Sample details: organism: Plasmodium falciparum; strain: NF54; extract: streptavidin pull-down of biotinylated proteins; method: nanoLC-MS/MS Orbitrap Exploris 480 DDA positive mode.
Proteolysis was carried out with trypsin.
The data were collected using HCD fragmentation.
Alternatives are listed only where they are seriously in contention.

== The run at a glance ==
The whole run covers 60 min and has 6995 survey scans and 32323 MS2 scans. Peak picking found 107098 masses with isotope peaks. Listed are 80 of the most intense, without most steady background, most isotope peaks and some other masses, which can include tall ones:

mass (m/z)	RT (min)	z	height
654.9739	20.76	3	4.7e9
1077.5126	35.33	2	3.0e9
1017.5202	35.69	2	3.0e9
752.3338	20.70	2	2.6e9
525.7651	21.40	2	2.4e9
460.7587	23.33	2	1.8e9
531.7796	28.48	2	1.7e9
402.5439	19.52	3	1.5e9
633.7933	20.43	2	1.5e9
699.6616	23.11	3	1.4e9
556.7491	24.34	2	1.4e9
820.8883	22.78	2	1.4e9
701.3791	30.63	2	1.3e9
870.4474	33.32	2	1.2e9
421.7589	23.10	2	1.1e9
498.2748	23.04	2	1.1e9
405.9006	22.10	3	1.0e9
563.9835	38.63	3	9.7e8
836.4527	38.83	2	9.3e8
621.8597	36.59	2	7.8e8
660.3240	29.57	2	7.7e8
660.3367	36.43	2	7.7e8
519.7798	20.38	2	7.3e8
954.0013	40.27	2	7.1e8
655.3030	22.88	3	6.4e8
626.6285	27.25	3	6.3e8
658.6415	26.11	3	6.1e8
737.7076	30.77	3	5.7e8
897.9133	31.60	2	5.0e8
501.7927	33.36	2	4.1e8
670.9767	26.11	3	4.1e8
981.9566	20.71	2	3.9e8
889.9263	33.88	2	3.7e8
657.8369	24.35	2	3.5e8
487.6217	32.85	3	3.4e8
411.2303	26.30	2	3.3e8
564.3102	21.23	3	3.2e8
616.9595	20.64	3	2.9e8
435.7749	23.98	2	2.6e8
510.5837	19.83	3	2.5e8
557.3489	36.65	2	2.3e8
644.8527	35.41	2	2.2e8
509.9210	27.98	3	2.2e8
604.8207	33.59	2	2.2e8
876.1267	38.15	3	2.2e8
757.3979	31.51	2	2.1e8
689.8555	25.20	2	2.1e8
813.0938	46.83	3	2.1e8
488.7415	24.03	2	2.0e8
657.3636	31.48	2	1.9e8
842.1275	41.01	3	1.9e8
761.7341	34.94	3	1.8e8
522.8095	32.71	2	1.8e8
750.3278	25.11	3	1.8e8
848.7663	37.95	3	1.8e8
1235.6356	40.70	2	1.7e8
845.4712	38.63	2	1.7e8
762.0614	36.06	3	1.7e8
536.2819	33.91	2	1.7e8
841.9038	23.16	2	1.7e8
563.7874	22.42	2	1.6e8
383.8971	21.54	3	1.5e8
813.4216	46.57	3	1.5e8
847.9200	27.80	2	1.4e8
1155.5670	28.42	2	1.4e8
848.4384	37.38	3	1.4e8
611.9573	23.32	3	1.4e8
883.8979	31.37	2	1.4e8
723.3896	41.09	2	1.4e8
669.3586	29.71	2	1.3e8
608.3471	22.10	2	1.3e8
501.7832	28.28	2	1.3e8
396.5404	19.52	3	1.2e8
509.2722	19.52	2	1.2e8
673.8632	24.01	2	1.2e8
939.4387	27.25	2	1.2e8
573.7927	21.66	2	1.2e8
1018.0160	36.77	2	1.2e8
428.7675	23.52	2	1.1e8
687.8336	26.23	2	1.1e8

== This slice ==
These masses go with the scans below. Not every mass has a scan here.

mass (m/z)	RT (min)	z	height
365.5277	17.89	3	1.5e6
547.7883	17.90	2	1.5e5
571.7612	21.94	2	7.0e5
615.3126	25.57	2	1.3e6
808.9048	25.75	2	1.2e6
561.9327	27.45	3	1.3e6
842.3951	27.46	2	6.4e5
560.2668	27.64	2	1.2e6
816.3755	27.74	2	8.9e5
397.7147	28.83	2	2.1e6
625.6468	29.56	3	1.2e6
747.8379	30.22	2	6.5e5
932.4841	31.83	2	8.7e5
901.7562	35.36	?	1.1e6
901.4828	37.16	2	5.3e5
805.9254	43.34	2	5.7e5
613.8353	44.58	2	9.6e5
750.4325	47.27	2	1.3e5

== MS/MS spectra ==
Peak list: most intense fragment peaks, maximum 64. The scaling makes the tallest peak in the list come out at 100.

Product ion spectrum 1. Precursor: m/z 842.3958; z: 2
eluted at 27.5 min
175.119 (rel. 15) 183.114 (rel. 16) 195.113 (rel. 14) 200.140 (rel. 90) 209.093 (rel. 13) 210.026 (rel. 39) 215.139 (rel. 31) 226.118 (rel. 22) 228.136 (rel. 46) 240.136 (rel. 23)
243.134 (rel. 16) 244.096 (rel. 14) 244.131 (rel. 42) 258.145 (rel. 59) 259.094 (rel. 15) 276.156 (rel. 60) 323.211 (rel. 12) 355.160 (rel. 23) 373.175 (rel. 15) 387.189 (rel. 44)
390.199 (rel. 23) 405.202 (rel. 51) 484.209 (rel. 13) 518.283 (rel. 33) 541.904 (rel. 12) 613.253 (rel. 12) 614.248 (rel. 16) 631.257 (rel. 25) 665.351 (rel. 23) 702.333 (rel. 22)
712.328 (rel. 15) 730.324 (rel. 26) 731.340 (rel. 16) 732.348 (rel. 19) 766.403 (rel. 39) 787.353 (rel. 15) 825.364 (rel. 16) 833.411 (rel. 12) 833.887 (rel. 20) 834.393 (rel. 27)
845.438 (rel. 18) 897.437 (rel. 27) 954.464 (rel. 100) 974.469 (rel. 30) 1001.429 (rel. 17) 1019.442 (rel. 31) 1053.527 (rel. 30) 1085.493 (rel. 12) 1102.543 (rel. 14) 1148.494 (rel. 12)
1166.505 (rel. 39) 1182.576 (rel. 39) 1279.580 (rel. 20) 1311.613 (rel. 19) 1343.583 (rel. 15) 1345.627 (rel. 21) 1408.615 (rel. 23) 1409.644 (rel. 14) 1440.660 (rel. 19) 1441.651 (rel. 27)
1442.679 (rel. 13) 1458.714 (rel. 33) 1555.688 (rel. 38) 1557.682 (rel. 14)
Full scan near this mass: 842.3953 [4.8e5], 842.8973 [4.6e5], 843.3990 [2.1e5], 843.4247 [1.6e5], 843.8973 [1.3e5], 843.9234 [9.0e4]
Interpreted peaks:
ion	m/z
int. IE-CO	215.14
b2-H2O	226.12
int. IE	243.13
b2	244.13
y2-H2O	258.15
int. EE	259.09
y2	276.16
b3-H2O	355.16
b3	373.18
y3-H2O	387.19
y3	405.20
b4-H2O	484.21
y4	518.28
b5-H2O	613.25
b5	631.26
y5	665.35
a6	702.33
b6-H2O	712.33
b6	730.32
y6	766.40
b7	787.35
prec-NH3++	833.89
prec-NH3++ isotope	834.39
y7	897.44
y8	954.46
b9-H2O	1001.43
b9	1019.44
y9	1053.53
b10-H2O	1148.49
b10	1166.51
y10	1182.58
b11	1279.58
y11	1311.61
b12	1408.62
y12	1440.66
y13	1555.69
Best candidate: KDEEEVGMTFIEEK
Estimated confidence: 0.99

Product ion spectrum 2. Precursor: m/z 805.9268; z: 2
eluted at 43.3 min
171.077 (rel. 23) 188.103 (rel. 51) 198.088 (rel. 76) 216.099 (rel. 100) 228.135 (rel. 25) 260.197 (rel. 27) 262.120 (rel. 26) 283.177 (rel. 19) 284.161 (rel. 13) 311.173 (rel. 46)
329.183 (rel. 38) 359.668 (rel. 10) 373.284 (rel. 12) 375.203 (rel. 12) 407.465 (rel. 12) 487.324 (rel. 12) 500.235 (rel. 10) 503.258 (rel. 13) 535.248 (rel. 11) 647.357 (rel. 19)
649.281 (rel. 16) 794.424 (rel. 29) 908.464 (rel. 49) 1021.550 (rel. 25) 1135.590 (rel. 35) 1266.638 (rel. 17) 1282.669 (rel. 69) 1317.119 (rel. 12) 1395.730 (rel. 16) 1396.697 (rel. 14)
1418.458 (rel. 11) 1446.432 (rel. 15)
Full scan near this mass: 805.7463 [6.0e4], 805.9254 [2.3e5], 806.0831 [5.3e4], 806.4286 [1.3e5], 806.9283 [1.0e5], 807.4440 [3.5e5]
Interpreted peaks:
ion	m/z
a2	188.10
b2-H2O	198.09
b2	216.10
int. NL	228.14
y2	260.20
int. FN	262.12
b3-H2O	311.17
b3	329.18
y3	373.28
int. IFN	375.20
y4	487.32
y5	647.36
y6	794.42
y7	908.46
y8	1021.55
y9	1135.59
y10	1282.67
Best candidate: NTIFNLNFC(cam)NLIK
Estimated confidence: 0.99

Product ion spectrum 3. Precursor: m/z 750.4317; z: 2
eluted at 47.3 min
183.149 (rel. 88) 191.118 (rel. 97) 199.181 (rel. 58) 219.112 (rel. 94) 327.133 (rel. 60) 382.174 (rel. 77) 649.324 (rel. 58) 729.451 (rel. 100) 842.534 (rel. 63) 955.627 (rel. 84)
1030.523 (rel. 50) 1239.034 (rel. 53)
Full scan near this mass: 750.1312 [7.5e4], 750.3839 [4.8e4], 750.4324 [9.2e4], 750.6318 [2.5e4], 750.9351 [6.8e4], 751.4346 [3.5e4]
Interpreted peaks:
ion	m/z
a2	191.12
b2	219.11
int. YY	327.13
b3	382.17
y6	729.45
y7	842.53
y8	955.63
Best candidate: AFYYIILNEILK
Estimated confidence: 0.90

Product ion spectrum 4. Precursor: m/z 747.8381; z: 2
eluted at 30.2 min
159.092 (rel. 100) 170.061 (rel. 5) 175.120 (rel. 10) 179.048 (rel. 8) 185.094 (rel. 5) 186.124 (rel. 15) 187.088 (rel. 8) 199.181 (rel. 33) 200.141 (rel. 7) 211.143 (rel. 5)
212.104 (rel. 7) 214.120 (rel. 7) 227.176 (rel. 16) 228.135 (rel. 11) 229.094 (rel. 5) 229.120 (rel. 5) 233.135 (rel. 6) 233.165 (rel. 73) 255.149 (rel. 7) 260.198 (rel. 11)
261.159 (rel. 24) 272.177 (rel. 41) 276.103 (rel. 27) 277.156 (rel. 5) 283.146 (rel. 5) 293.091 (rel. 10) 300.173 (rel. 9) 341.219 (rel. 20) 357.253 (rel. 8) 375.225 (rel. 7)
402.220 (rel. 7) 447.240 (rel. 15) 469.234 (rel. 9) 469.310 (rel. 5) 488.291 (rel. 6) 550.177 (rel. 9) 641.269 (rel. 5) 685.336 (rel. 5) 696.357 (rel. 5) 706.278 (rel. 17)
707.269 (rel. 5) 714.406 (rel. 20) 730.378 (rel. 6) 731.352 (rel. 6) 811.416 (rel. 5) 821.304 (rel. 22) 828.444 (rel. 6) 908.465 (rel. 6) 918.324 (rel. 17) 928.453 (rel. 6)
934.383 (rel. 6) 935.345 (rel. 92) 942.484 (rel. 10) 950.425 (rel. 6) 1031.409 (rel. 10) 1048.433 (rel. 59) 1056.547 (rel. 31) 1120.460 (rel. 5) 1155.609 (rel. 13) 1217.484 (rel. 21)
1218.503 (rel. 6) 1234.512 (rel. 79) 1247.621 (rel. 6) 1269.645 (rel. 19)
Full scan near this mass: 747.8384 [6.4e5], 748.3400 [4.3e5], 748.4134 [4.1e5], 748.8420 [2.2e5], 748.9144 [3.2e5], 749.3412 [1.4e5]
Interpreted peaks:
ion	m/z
Imm-W	159.09
int. IN-CO	200.14
int. IN	228.14
a2	233.17
b2	261.16
int. IW-CO	272.18
y2	293.09
int. IW	300.17
b3	447.24
y4	550.18
y5	706.28
y6	821.30
y7-NH3	918.32
y7	935.35
y8-NH3	1031.41
y8	1048.43
y9-NH3	1217.48
y9	1234.51
Best candidate: FIWINDRPC(cam)C(cam)N
Estimated confidence: 0.99

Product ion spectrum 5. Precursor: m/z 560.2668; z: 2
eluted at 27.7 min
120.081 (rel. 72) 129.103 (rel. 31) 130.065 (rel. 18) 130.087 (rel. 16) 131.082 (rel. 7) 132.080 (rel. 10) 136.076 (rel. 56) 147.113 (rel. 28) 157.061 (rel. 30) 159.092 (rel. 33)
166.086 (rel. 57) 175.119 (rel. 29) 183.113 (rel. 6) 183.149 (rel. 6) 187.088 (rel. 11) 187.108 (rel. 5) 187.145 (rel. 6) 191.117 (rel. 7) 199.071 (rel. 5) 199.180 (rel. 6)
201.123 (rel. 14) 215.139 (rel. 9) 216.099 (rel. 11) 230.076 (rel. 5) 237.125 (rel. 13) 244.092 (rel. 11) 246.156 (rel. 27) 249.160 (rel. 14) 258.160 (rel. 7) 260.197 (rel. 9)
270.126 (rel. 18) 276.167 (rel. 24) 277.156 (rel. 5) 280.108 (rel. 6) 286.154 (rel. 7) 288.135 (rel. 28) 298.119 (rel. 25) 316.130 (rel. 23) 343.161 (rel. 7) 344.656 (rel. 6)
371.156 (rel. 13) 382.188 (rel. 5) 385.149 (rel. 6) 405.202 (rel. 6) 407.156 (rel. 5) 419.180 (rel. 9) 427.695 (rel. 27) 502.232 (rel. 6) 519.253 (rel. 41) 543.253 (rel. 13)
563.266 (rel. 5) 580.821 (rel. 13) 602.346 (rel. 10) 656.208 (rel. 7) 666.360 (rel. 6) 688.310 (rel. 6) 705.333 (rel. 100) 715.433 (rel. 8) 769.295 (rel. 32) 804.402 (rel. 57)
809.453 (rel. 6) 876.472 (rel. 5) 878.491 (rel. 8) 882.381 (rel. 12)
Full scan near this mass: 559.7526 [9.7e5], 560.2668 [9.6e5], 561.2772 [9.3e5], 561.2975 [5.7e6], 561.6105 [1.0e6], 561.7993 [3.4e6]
Interpreted peaks:
ion	m/z
Imm-W	159.09
y1	175.12
y2-H2O	258.16
y2	276.17
a2	288.14
b2-H2O	298.12
b2	316.13
y5-NH3++	344.66
y4	519.25
y5-NH3	688.31
y5	705.33
y6	804.40
Best candidate: EWVWNETR
Estimated confidence: 0.99

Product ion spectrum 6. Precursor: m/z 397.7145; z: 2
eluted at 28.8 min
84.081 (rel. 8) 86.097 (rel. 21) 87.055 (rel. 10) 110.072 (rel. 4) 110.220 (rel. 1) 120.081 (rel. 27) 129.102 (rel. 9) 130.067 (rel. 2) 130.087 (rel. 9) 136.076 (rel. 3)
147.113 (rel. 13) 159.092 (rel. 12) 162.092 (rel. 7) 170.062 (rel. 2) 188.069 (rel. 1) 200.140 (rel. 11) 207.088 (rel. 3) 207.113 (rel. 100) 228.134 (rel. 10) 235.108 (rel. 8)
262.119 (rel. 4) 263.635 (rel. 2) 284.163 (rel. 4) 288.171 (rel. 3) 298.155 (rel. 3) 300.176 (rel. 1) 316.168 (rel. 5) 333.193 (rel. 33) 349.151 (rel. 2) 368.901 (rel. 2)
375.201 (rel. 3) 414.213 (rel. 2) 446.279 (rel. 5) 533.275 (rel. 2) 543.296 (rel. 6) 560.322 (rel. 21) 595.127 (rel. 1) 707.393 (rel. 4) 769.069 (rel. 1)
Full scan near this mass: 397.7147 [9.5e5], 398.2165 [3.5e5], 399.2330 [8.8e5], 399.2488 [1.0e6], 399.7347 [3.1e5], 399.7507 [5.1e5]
Interpreted peaks:
ion	m/z
Imm-K-NH3	84.08
Imm-N	87.06
Imm-F	120.08
y1-H2O	129.10
y1-NH3	130.09
y1	147.11
a2	207.11
b2	235.11
int. FGK	333.19
y3	375.20
int. GKNN	414.21
y5-NH3	543.30
y5	560.32
y6	707.39
Best candidate: SFGKNNK
Estimated confidence: 0.55
Next best: something else (0.45)

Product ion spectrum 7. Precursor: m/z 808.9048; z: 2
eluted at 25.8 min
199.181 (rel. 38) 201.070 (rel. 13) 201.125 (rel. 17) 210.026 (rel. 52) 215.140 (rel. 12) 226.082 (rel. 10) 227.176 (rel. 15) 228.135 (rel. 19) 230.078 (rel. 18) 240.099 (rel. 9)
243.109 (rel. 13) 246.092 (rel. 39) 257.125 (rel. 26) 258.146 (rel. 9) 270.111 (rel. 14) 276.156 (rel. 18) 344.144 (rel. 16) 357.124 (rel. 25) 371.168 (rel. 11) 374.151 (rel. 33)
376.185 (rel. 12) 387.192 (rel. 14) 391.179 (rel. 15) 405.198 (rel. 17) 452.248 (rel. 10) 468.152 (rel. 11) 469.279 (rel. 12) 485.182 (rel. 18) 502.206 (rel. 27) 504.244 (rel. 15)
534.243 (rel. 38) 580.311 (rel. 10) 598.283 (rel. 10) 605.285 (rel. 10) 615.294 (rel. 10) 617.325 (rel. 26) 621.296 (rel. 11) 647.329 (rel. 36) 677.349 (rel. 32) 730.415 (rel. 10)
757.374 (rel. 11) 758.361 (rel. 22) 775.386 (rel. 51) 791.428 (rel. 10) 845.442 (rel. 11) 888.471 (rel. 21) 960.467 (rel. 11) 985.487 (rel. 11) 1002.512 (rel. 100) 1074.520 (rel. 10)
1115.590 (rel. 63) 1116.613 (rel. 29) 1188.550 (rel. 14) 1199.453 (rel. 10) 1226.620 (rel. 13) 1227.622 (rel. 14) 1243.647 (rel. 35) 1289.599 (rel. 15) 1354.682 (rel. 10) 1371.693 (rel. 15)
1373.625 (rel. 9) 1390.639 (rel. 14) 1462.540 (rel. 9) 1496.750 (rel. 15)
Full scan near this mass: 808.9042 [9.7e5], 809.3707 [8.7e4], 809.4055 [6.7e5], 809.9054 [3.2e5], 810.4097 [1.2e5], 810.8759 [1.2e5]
Interpreted peaks:
ion	m/z
int. IN	228.14
int. NQ	243.11
b2	246.09
int. QQ	257.13
y2-H2O	258.15
y2	276.16
b3-NH3	357.12
int. NQQ	371.17
b3	374.15
y3-H2O	387.19
y3	405.20
int. QINI	469.28
b4-NH3	485.18
b4	502.21
y4	534.24
b5	615.29
y5	647.33
y11-H2O++	677.35
y6-H2O	757.37
y6-NH3	758.36
y6	775.39
y7	888.47
y8-NH3	985.49
y8	1002.51
y9	1115.59
y10-NH3	1226.62
y10-NH3 isotope	1227.62
y10	1243.65
y11-NH3	1354.68
Best candidate: MNQQINIQLEEEK
Estimated confidence: 0.99

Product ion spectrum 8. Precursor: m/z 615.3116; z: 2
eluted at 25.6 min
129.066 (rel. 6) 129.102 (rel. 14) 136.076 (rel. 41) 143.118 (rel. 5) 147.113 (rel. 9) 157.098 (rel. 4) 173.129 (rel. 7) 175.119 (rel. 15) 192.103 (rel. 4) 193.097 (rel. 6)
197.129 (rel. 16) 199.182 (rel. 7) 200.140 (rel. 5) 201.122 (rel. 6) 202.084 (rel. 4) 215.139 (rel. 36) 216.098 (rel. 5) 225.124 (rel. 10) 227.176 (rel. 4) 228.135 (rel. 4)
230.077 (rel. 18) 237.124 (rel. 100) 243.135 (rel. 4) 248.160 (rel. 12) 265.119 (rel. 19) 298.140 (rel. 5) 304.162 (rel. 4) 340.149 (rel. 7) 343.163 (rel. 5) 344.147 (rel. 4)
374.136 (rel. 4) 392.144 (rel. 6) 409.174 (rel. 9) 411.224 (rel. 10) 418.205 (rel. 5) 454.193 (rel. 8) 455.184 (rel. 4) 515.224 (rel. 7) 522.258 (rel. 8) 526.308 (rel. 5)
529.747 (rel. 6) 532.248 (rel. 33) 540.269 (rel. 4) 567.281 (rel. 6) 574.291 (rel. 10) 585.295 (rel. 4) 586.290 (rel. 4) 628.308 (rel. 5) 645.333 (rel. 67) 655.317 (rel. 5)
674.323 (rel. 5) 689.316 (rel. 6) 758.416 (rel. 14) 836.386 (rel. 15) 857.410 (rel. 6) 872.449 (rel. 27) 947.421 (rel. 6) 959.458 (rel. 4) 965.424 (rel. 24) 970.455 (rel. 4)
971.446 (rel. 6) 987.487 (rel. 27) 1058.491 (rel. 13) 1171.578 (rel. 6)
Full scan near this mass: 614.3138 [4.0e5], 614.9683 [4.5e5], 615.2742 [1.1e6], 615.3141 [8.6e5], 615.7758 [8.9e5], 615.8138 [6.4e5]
Interpreted peaks:
ion	m/z
y1	175.12
a2	215.14
b2-H2O	225.12
b2	243.14
y2	304.16
b3-H2O	340.15
int. LDN	343.16
y3	418.21
b4-H2O	454.19
y4-NH3	515.22
y4	532.25
b5-H2O	567.28
y5-NH3	628.31
y5	645.33
y6	758.42
y8-NH3	970.46
y8	987.49
Best candidate: ELDNILNNER
Estimated confidence: 0.99
Probably co-isolated: TYEFDYYTK [z=2] - y1 147.11, y2 248.16, b2 265.12, y3 411.22, y4 574.29, y5 689.32, y6 836.39, y7 965.42

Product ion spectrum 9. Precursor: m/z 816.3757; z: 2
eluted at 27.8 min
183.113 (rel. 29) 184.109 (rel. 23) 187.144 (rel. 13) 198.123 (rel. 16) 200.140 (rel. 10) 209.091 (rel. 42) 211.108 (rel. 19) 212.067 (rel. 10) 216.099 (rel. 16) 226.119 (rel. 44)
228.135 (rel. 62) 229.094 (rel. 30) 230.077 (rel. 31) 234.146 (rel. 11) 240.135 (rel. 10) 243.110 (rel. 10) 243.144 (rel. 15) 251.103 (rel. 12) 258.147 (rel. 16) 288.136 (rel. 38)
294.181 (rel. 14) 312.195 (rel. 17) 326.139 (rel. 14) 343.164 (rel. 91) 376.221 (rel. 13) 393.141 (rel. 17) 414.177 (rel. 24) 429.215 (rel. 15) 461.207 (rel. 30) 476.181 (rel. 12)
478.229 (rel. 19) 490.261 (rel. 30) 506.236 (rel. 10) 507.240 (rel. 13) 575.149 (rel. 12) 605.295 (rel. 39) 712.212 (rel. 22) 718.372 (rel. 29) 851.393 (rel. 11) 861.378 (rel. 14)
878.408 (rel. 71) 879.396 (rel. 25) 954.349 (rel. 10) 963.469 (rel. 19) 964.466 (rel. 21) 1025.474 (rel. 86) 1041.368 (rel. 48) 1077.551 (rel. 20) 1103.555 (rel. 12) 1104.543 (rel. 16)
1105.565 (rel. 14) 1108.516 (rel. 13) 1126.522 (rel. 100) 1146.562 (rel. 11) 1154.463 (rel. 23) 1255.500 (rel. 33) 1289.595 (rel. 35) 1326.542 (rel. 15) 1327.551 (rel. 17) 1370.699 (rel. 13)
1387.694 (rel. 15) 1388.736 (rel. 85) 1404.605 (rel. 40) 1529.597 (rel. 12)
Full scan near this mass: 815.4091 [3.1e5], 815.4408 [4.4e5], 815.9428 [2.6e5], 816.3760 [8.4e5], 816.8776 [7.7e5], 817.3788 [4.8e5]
Interpreted peaks:
ion	m/z
a2	200.14
b2-NH3	211.11
int. NT	216.10
b2	228.14
int. ND	230.08
y2-NH3	258.15
b3-NH3	326.14
b3	343.16
y3	376.22
int. NDY	393.14
y4	490.26
y5	605.30
y6	718.37
y7-NH3	861.38
y7	878.41
y8	1025.47
y9-H2O	1108.52
y9	1126.52
y10	1289.60
y11	1404.61
Best candidate: LNDYTFC(cam)LDNTQK
Estimated confidence: 0.99

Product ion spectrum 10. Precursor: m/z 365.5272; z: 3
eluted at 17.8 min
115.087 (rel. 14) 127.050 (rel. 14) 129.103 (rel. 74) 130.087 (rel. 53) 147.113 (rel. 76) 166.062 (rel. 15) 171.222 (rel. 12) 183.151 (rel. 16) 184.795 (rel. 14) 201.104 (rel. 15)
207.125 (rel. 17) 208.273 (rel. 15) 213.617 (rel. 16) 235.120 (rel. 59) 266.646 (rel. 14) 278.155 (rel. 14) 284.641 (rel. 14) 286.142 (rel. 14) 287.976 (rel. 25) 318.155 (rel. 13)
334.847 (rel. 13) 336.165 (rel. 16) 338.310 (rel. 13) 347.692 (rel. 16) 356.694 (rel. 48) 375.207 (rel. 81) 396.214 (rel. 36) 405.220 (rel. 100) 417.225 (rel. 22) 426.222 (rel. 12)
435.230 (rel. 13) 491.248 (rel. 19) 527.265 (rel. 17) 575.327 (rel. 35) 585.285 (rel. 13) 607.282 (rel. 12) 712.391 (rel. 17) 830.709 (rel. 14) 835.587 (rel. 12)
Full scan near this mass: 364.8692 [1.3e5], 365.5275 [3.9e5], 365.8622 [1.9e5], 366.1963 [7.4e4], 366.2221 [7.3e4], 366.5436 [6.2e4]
Interpreted peaks:
ion	m/z
y1-H2O	129.10
y1-NH3	130.09
y1	147.11
int. PH-CO	207.13
int. PH	235.12
y2	278.16
b3	286.14
y6-H2O++	347.69
y6++	356.69
y3	375.21
y7-H2O++	396.21
y7++	405.22
y9++	491.25
y5	575.33
y6	712.39
Best candidate: IGDPHTVPMK
Estimated confidence: 0.99

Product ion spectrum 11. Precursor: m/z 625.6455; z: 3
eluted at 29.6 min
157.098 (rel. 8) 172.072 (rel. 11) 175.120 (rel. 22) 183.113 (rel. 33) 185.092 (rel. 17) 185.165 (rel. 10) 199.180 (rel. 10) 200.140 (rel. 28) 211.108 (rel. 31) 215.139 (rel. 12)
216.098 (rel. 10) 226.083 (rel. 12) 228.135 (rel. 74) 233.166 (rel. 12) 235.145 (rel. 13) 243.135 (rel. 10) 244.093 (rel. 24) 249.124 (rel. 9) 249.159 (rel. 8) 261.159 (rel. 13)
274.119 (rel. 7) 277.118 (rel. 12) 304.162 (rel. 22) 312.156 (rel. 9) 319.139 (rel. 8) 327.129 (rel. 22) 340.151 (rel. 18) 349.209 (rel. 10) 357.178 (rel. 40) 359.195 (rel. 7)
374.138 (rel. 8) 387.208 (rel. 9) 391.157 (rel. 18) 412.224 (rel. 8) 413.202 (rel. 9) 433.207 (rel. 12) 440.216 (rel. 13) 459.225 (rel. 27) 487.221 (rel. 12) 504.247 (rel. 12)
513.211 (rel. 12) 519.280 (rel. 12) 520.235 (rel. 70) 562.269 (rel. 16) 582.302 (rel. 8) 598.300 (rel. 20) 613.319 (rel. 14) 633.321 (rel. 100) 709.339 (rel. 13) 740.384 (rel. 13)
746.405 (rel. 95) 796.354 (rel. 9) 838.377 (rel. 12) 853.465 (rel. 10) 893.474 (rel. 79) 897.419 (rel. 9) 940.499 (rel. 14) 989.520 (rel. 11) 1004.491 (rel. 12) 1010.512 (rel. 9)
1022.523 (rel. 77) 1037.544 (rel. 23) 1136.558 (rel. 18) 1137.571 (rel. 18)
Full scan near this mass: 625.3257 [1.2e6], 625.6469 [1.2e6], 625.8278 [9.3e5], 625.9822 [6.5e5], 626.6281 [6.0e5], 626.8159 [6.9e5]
Interpreted peaks:
ion	m/z
b3-H2O++	157.10
y3	349.21
y9++	519.28
b5	562.27
b6	709.34
y6	740.38
b7	838.38
y7	853.47
y8	940.50
y9	1037.54
Best candidate: KTTAC(cam)FEPSLDYITTK
Estimated confidence: 0.90

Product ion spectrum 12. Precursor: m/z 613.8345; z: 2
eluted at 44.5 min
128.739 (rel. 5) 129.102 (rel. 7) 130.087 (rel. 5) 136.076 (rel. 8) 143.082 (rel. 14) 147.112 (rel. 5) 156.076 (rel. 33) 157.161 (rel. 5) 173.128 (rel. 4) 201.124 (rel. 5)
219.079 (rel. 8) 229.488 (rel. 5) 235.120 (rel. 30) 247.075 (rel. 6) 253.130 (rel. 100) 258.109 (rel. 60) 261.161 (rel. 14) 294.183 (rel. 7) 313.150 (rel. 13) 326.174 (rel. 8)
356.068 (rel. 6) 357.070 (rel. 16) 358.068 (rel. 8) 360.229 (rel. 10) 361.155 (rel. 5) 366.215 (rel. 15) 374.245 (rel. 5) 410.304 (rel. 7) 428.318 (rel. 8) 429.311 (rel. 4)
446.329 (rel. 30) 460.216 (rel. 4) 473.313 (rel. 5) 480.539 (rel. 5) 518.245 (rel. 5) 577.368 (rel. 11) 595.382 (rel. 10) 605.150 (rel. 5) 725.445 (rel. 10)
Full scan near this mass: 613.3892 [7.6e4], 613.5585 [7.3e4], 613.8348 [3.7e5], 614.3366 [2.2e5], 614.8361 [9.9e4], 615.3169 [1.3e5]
Interpreted peaks:
ion	m/z
b2	143.08
y1	156.08
int. DM-CO	219.08
y2-H2O	235.12
int. DM	247.08
y2	253.13
b3	258.11
int. LF	261.16
int. FLV	360.23
y3	366.22
int. LFL	374.25
int. LFLV	473.31
Best candidate: AADMLFLVLPH
Estimated confidence: 0.99

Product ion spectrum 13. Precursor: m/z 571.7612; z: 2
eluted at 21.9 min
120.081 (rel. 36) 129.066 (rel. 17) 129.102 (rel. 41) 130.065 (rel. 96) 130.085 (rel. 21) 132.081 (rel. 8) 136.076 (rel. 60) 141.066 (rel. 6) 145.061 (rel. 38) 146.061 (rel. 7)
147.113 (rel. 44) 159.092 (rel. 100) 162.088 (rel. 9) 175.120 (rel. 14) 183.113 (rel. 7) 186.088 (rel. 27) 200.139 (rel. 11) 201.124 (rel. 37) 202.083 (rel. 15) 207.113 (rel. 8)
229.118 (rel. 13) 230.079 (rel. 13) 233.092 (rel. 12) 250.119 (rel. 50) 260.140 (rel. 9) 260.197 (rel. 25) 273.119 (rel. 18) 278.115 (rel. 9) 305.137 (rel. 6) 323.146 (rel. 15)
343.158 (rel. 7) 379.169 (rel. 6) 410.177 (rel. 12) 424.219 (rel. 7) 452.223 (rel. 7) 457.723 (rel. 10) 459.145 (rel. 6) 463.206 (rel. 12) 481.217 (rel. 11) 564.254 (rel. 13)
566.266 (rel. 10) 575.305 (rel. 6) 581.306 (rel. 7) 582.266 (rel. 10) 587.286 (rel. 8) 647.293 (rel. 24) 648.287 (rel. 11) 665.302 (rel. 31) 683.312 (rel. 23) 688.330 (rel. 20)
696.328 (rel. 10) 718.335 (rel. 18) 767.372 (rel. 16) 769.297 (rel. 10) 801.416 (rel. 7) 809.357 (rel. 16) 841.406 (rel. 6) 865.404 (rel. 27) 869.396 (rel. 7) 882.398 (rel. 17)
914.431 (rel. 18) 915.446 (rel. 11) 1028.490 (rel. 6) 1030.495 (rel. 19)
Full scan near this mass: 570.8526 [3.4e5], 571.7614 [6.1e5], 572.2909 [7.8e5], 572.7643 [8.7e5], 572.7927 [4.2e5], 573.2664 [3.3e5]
Interpreted peaks:
ion	m/z
Imm-F	120.08
y1-H2O	129.10
y1-NH3	130.09
Imm-Y	136.08
y1	147.11
a2	250.12
y2	260.20
b2	278.12
int. DNDN	459.15
y6	718.34
y7	865.40
Best candidate: NYFDNDNIK
Estimated confidence: 0.60
Next best: something else (0.40)

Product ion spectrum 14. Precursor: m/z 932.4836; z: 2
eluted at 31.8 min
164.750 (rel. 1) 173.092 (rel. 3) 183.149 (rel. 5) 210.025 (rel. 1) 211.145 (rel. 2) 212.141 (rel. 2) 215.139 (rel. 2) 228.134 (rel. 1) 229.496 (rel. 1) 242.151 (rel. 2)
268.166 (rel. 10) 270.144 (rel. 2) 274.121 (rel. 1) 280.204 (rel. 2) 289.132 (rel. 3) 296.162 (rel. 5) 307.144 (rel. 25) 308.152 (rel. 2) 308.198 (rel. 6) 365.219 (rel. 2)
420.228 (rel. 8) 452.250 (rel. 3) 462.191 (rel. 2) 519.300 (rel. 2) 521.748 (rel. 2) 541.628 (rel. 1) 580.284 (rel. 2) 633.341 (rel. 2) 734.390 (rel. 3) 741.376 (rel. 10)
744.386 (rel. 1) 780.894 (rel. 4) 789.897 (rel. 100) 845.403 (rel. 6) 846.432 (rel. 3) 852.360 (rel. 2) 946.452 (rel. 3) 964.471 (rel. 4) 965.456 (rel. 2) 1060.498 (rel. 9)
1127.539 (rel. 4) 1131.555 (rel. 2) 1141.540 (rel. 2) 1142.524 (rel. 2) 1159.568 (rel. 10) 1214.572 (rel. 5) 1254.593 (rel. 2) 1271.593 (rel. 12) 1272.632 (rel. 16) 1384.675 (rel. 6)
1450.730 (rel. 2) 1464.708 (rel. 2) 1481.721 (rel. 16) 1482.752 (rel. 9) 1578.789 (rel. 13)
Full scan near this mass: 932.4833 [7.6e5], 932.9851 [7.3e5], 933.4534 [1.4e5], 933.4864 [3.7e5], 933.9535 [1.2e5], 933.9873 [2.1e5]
Interpreted peaks:
ion	m/z
b2	173.09
int. LP-CO	183.15
int. LP	211.15
int. TL	215.14
b3-H2O	268.17
int. IC(cam)	274.12
y2-H2O	289.13
y2	307.14
int. LPP	308.20
b4-H2O	365.22
y3	420.23
int. PPIGS	452.25
y4	519.30
y5	633.34
y6	734.39
y13++	741.38
y14-H2O++	780.89
y14++	789.90
y15++	846.43
y8-H2O	946.45
y8	964.47
y9	1127.54
y10	1214.57
y11	1271.59
y12	1384.68
y13-NH3	1464.71
y13	1481.72
y14	1578.79
Best candidate: ATLPPIGSYTETNVIC(cam)K
Estimated confidence: 0.99

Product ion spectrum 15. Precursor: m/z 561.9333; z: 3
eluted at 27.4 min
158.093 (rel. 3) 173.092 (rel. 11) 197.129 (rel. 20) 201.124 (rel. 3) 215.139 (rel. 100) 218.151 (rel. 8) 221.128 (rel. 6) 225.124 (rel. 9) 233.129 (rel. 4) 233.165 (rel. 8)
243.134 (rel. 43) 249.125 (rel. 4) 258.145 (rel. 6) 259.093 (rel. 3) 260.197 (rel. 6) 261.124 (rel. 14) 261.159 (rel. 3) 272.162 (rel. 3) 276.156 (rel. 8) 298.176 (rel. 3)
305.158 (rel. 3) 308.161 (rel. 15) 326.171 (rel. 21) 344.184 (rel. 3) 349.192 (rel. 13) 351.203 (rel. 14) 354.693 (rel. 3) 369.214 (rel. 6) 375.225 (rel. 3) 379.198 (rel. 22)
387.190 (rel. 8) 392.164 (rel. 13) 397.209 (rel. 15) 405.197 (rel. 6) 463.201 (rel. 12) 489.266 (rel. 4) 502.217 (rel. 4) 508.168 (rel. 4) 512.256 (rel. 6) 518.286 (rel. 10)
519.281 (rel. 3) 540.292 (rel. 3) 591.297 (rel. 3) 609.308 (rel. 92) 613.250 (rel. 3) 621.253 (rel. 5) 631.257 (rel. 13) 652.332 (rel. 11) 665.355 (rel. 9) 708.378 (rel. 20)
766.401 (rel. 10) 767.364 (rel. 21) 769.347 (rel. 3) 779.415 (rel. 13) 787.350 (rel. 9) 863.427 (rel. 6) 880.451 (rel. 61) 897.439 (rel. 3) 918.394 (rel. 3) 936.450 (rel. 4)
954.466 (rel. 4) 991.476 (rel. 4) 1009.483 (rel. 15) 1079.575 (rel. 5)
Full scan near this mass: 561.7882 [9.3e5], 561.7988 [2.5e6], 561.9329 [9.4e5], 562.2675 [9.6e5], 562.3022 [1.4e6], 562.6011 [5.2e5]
Same neutral mass as scan 1, in a different charge state and at about the same time. Shared peaks include scan 1's b7, y2, y3, y4, y5, y6, y7 and y8.
Interpreted peaks:
ion	m/z
y2-H2O	258.15
y2	276.16
y3-H2O	387.19
y3	405.20
b4	502.22
y4	518.29
b5-H2O	613.25
b5	631.26
y5	665.36
y6	766.40
b13++	769.35
b7	787.35
y7	897.44
b8	918.39
y8-H2O	936.45
y8	954.47
Best candidate: KDEEEVGMTFIEEK
Estimated confidence: 0.90
Probably co-isolated: IEIDYNDLK [z=2] - b2 243.13, y2 260.20, y3 375.23, y4 489.27, y5 652.33, y6 767.36, y7 880.45, y8 1009.48

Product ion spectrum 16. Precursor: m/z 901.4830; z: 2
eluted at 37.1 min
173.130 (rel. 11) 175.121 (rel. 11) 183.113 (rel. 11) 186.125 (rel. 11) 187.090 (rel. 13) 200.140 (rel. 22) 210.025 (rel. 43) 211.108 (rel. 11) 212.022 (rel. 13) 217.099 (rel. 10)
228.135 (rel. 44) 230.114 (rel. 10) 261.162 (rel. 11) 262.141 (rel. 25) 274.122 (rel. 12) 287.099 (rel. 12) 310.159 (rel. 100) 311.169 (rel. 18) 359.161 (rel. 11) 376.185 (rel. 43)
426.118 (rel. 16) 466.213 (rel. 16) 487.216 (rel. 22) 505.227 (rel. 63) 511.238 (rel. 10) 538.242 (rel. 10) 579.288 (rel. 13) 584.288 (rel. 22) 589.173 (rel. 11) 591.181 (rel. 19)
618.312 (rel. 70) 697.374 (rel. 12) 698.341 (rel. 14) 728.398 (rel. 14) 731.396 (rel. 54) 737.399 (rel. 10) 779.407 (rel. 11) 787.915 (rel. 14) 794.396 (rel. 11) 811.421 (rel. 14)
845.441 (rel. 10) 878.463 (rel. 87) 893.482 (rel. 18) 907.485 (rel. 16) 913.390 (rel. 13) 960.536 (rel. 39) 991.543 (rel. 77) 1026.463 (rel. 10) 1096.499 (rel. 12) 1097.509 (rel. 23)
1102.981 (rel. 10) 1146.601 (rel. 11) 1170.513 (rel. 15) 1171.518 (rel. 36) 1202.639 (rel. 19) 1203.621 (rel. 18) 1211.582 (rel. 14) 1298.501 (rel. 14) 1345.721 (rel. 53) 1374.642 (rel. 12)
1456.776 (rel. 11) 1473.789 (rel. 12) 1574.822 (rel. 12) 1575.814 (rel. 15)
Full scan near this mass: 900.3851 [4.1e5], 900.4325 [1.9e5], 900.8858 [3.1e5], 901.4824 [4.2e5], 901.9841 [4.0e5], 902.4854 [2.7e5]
Interpreted peaks:
ion	m/z
a2	200.14
b2-NH3	211.11
b2	228.14
int. TQ	230.11
int. LF	261.16
y2	262.14
b3-H2O	311.17
y3-NH3	359.16
y3	376.19
y4-H2O	487.22
y4	505.23
int. TQK(bio)	584.29
y5	618.31
int. TQK(bio)L	697.37
y10-H2O++	728.40
y6	731.40
y10++	737.40
y11-NH3++	779.41
y11++	787.92
b5-NH3	794.40
b5	811.42
y7	878.46
b6-NH3	907.49
y8	991.54
y9	1345.72
y10	1473.79
y11	1574.82
y11 isotope	1575.81
Best candidate: LNTQK(bio)LFLLENDK
Estimated confidence: 0.90

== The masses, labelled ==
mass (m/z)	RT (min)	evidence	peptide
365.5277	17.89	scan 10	IGDPHTVPMK
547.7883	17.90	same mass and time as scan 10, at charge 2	IGDPHTVPMK
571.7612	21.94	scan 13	NYFDNDNIK (uncertain)
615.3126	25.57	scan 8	ELDNILNNER
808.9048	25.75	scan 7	MNQQINIQLEEEK
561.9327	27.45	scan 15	KDEEEVGMTFIEEK
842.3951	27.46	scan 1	KDEEEVGMTFIEEK
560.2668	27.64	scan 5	EWVWNETR
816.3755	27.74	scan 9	LNDYTFC(cam)LDNTQK
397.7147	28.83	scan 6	SFGKNNK (uncertain)
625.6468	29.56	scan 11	KTTAC(cam)FEPSLDYITTK
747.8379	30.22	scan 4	FIWINDRPC(cam)C(cam)N
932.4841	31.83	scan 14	ATLPPIGSYTETNVIC(cam)K
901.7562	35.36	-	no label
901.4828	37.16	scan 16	LNTQK(bio)LFLLENDK
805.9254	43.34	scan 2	NTIFNLNFC(cam)NLIK
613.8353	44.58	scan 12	AADMLFLVLPH
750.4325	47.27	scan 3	AFYYIILNEILK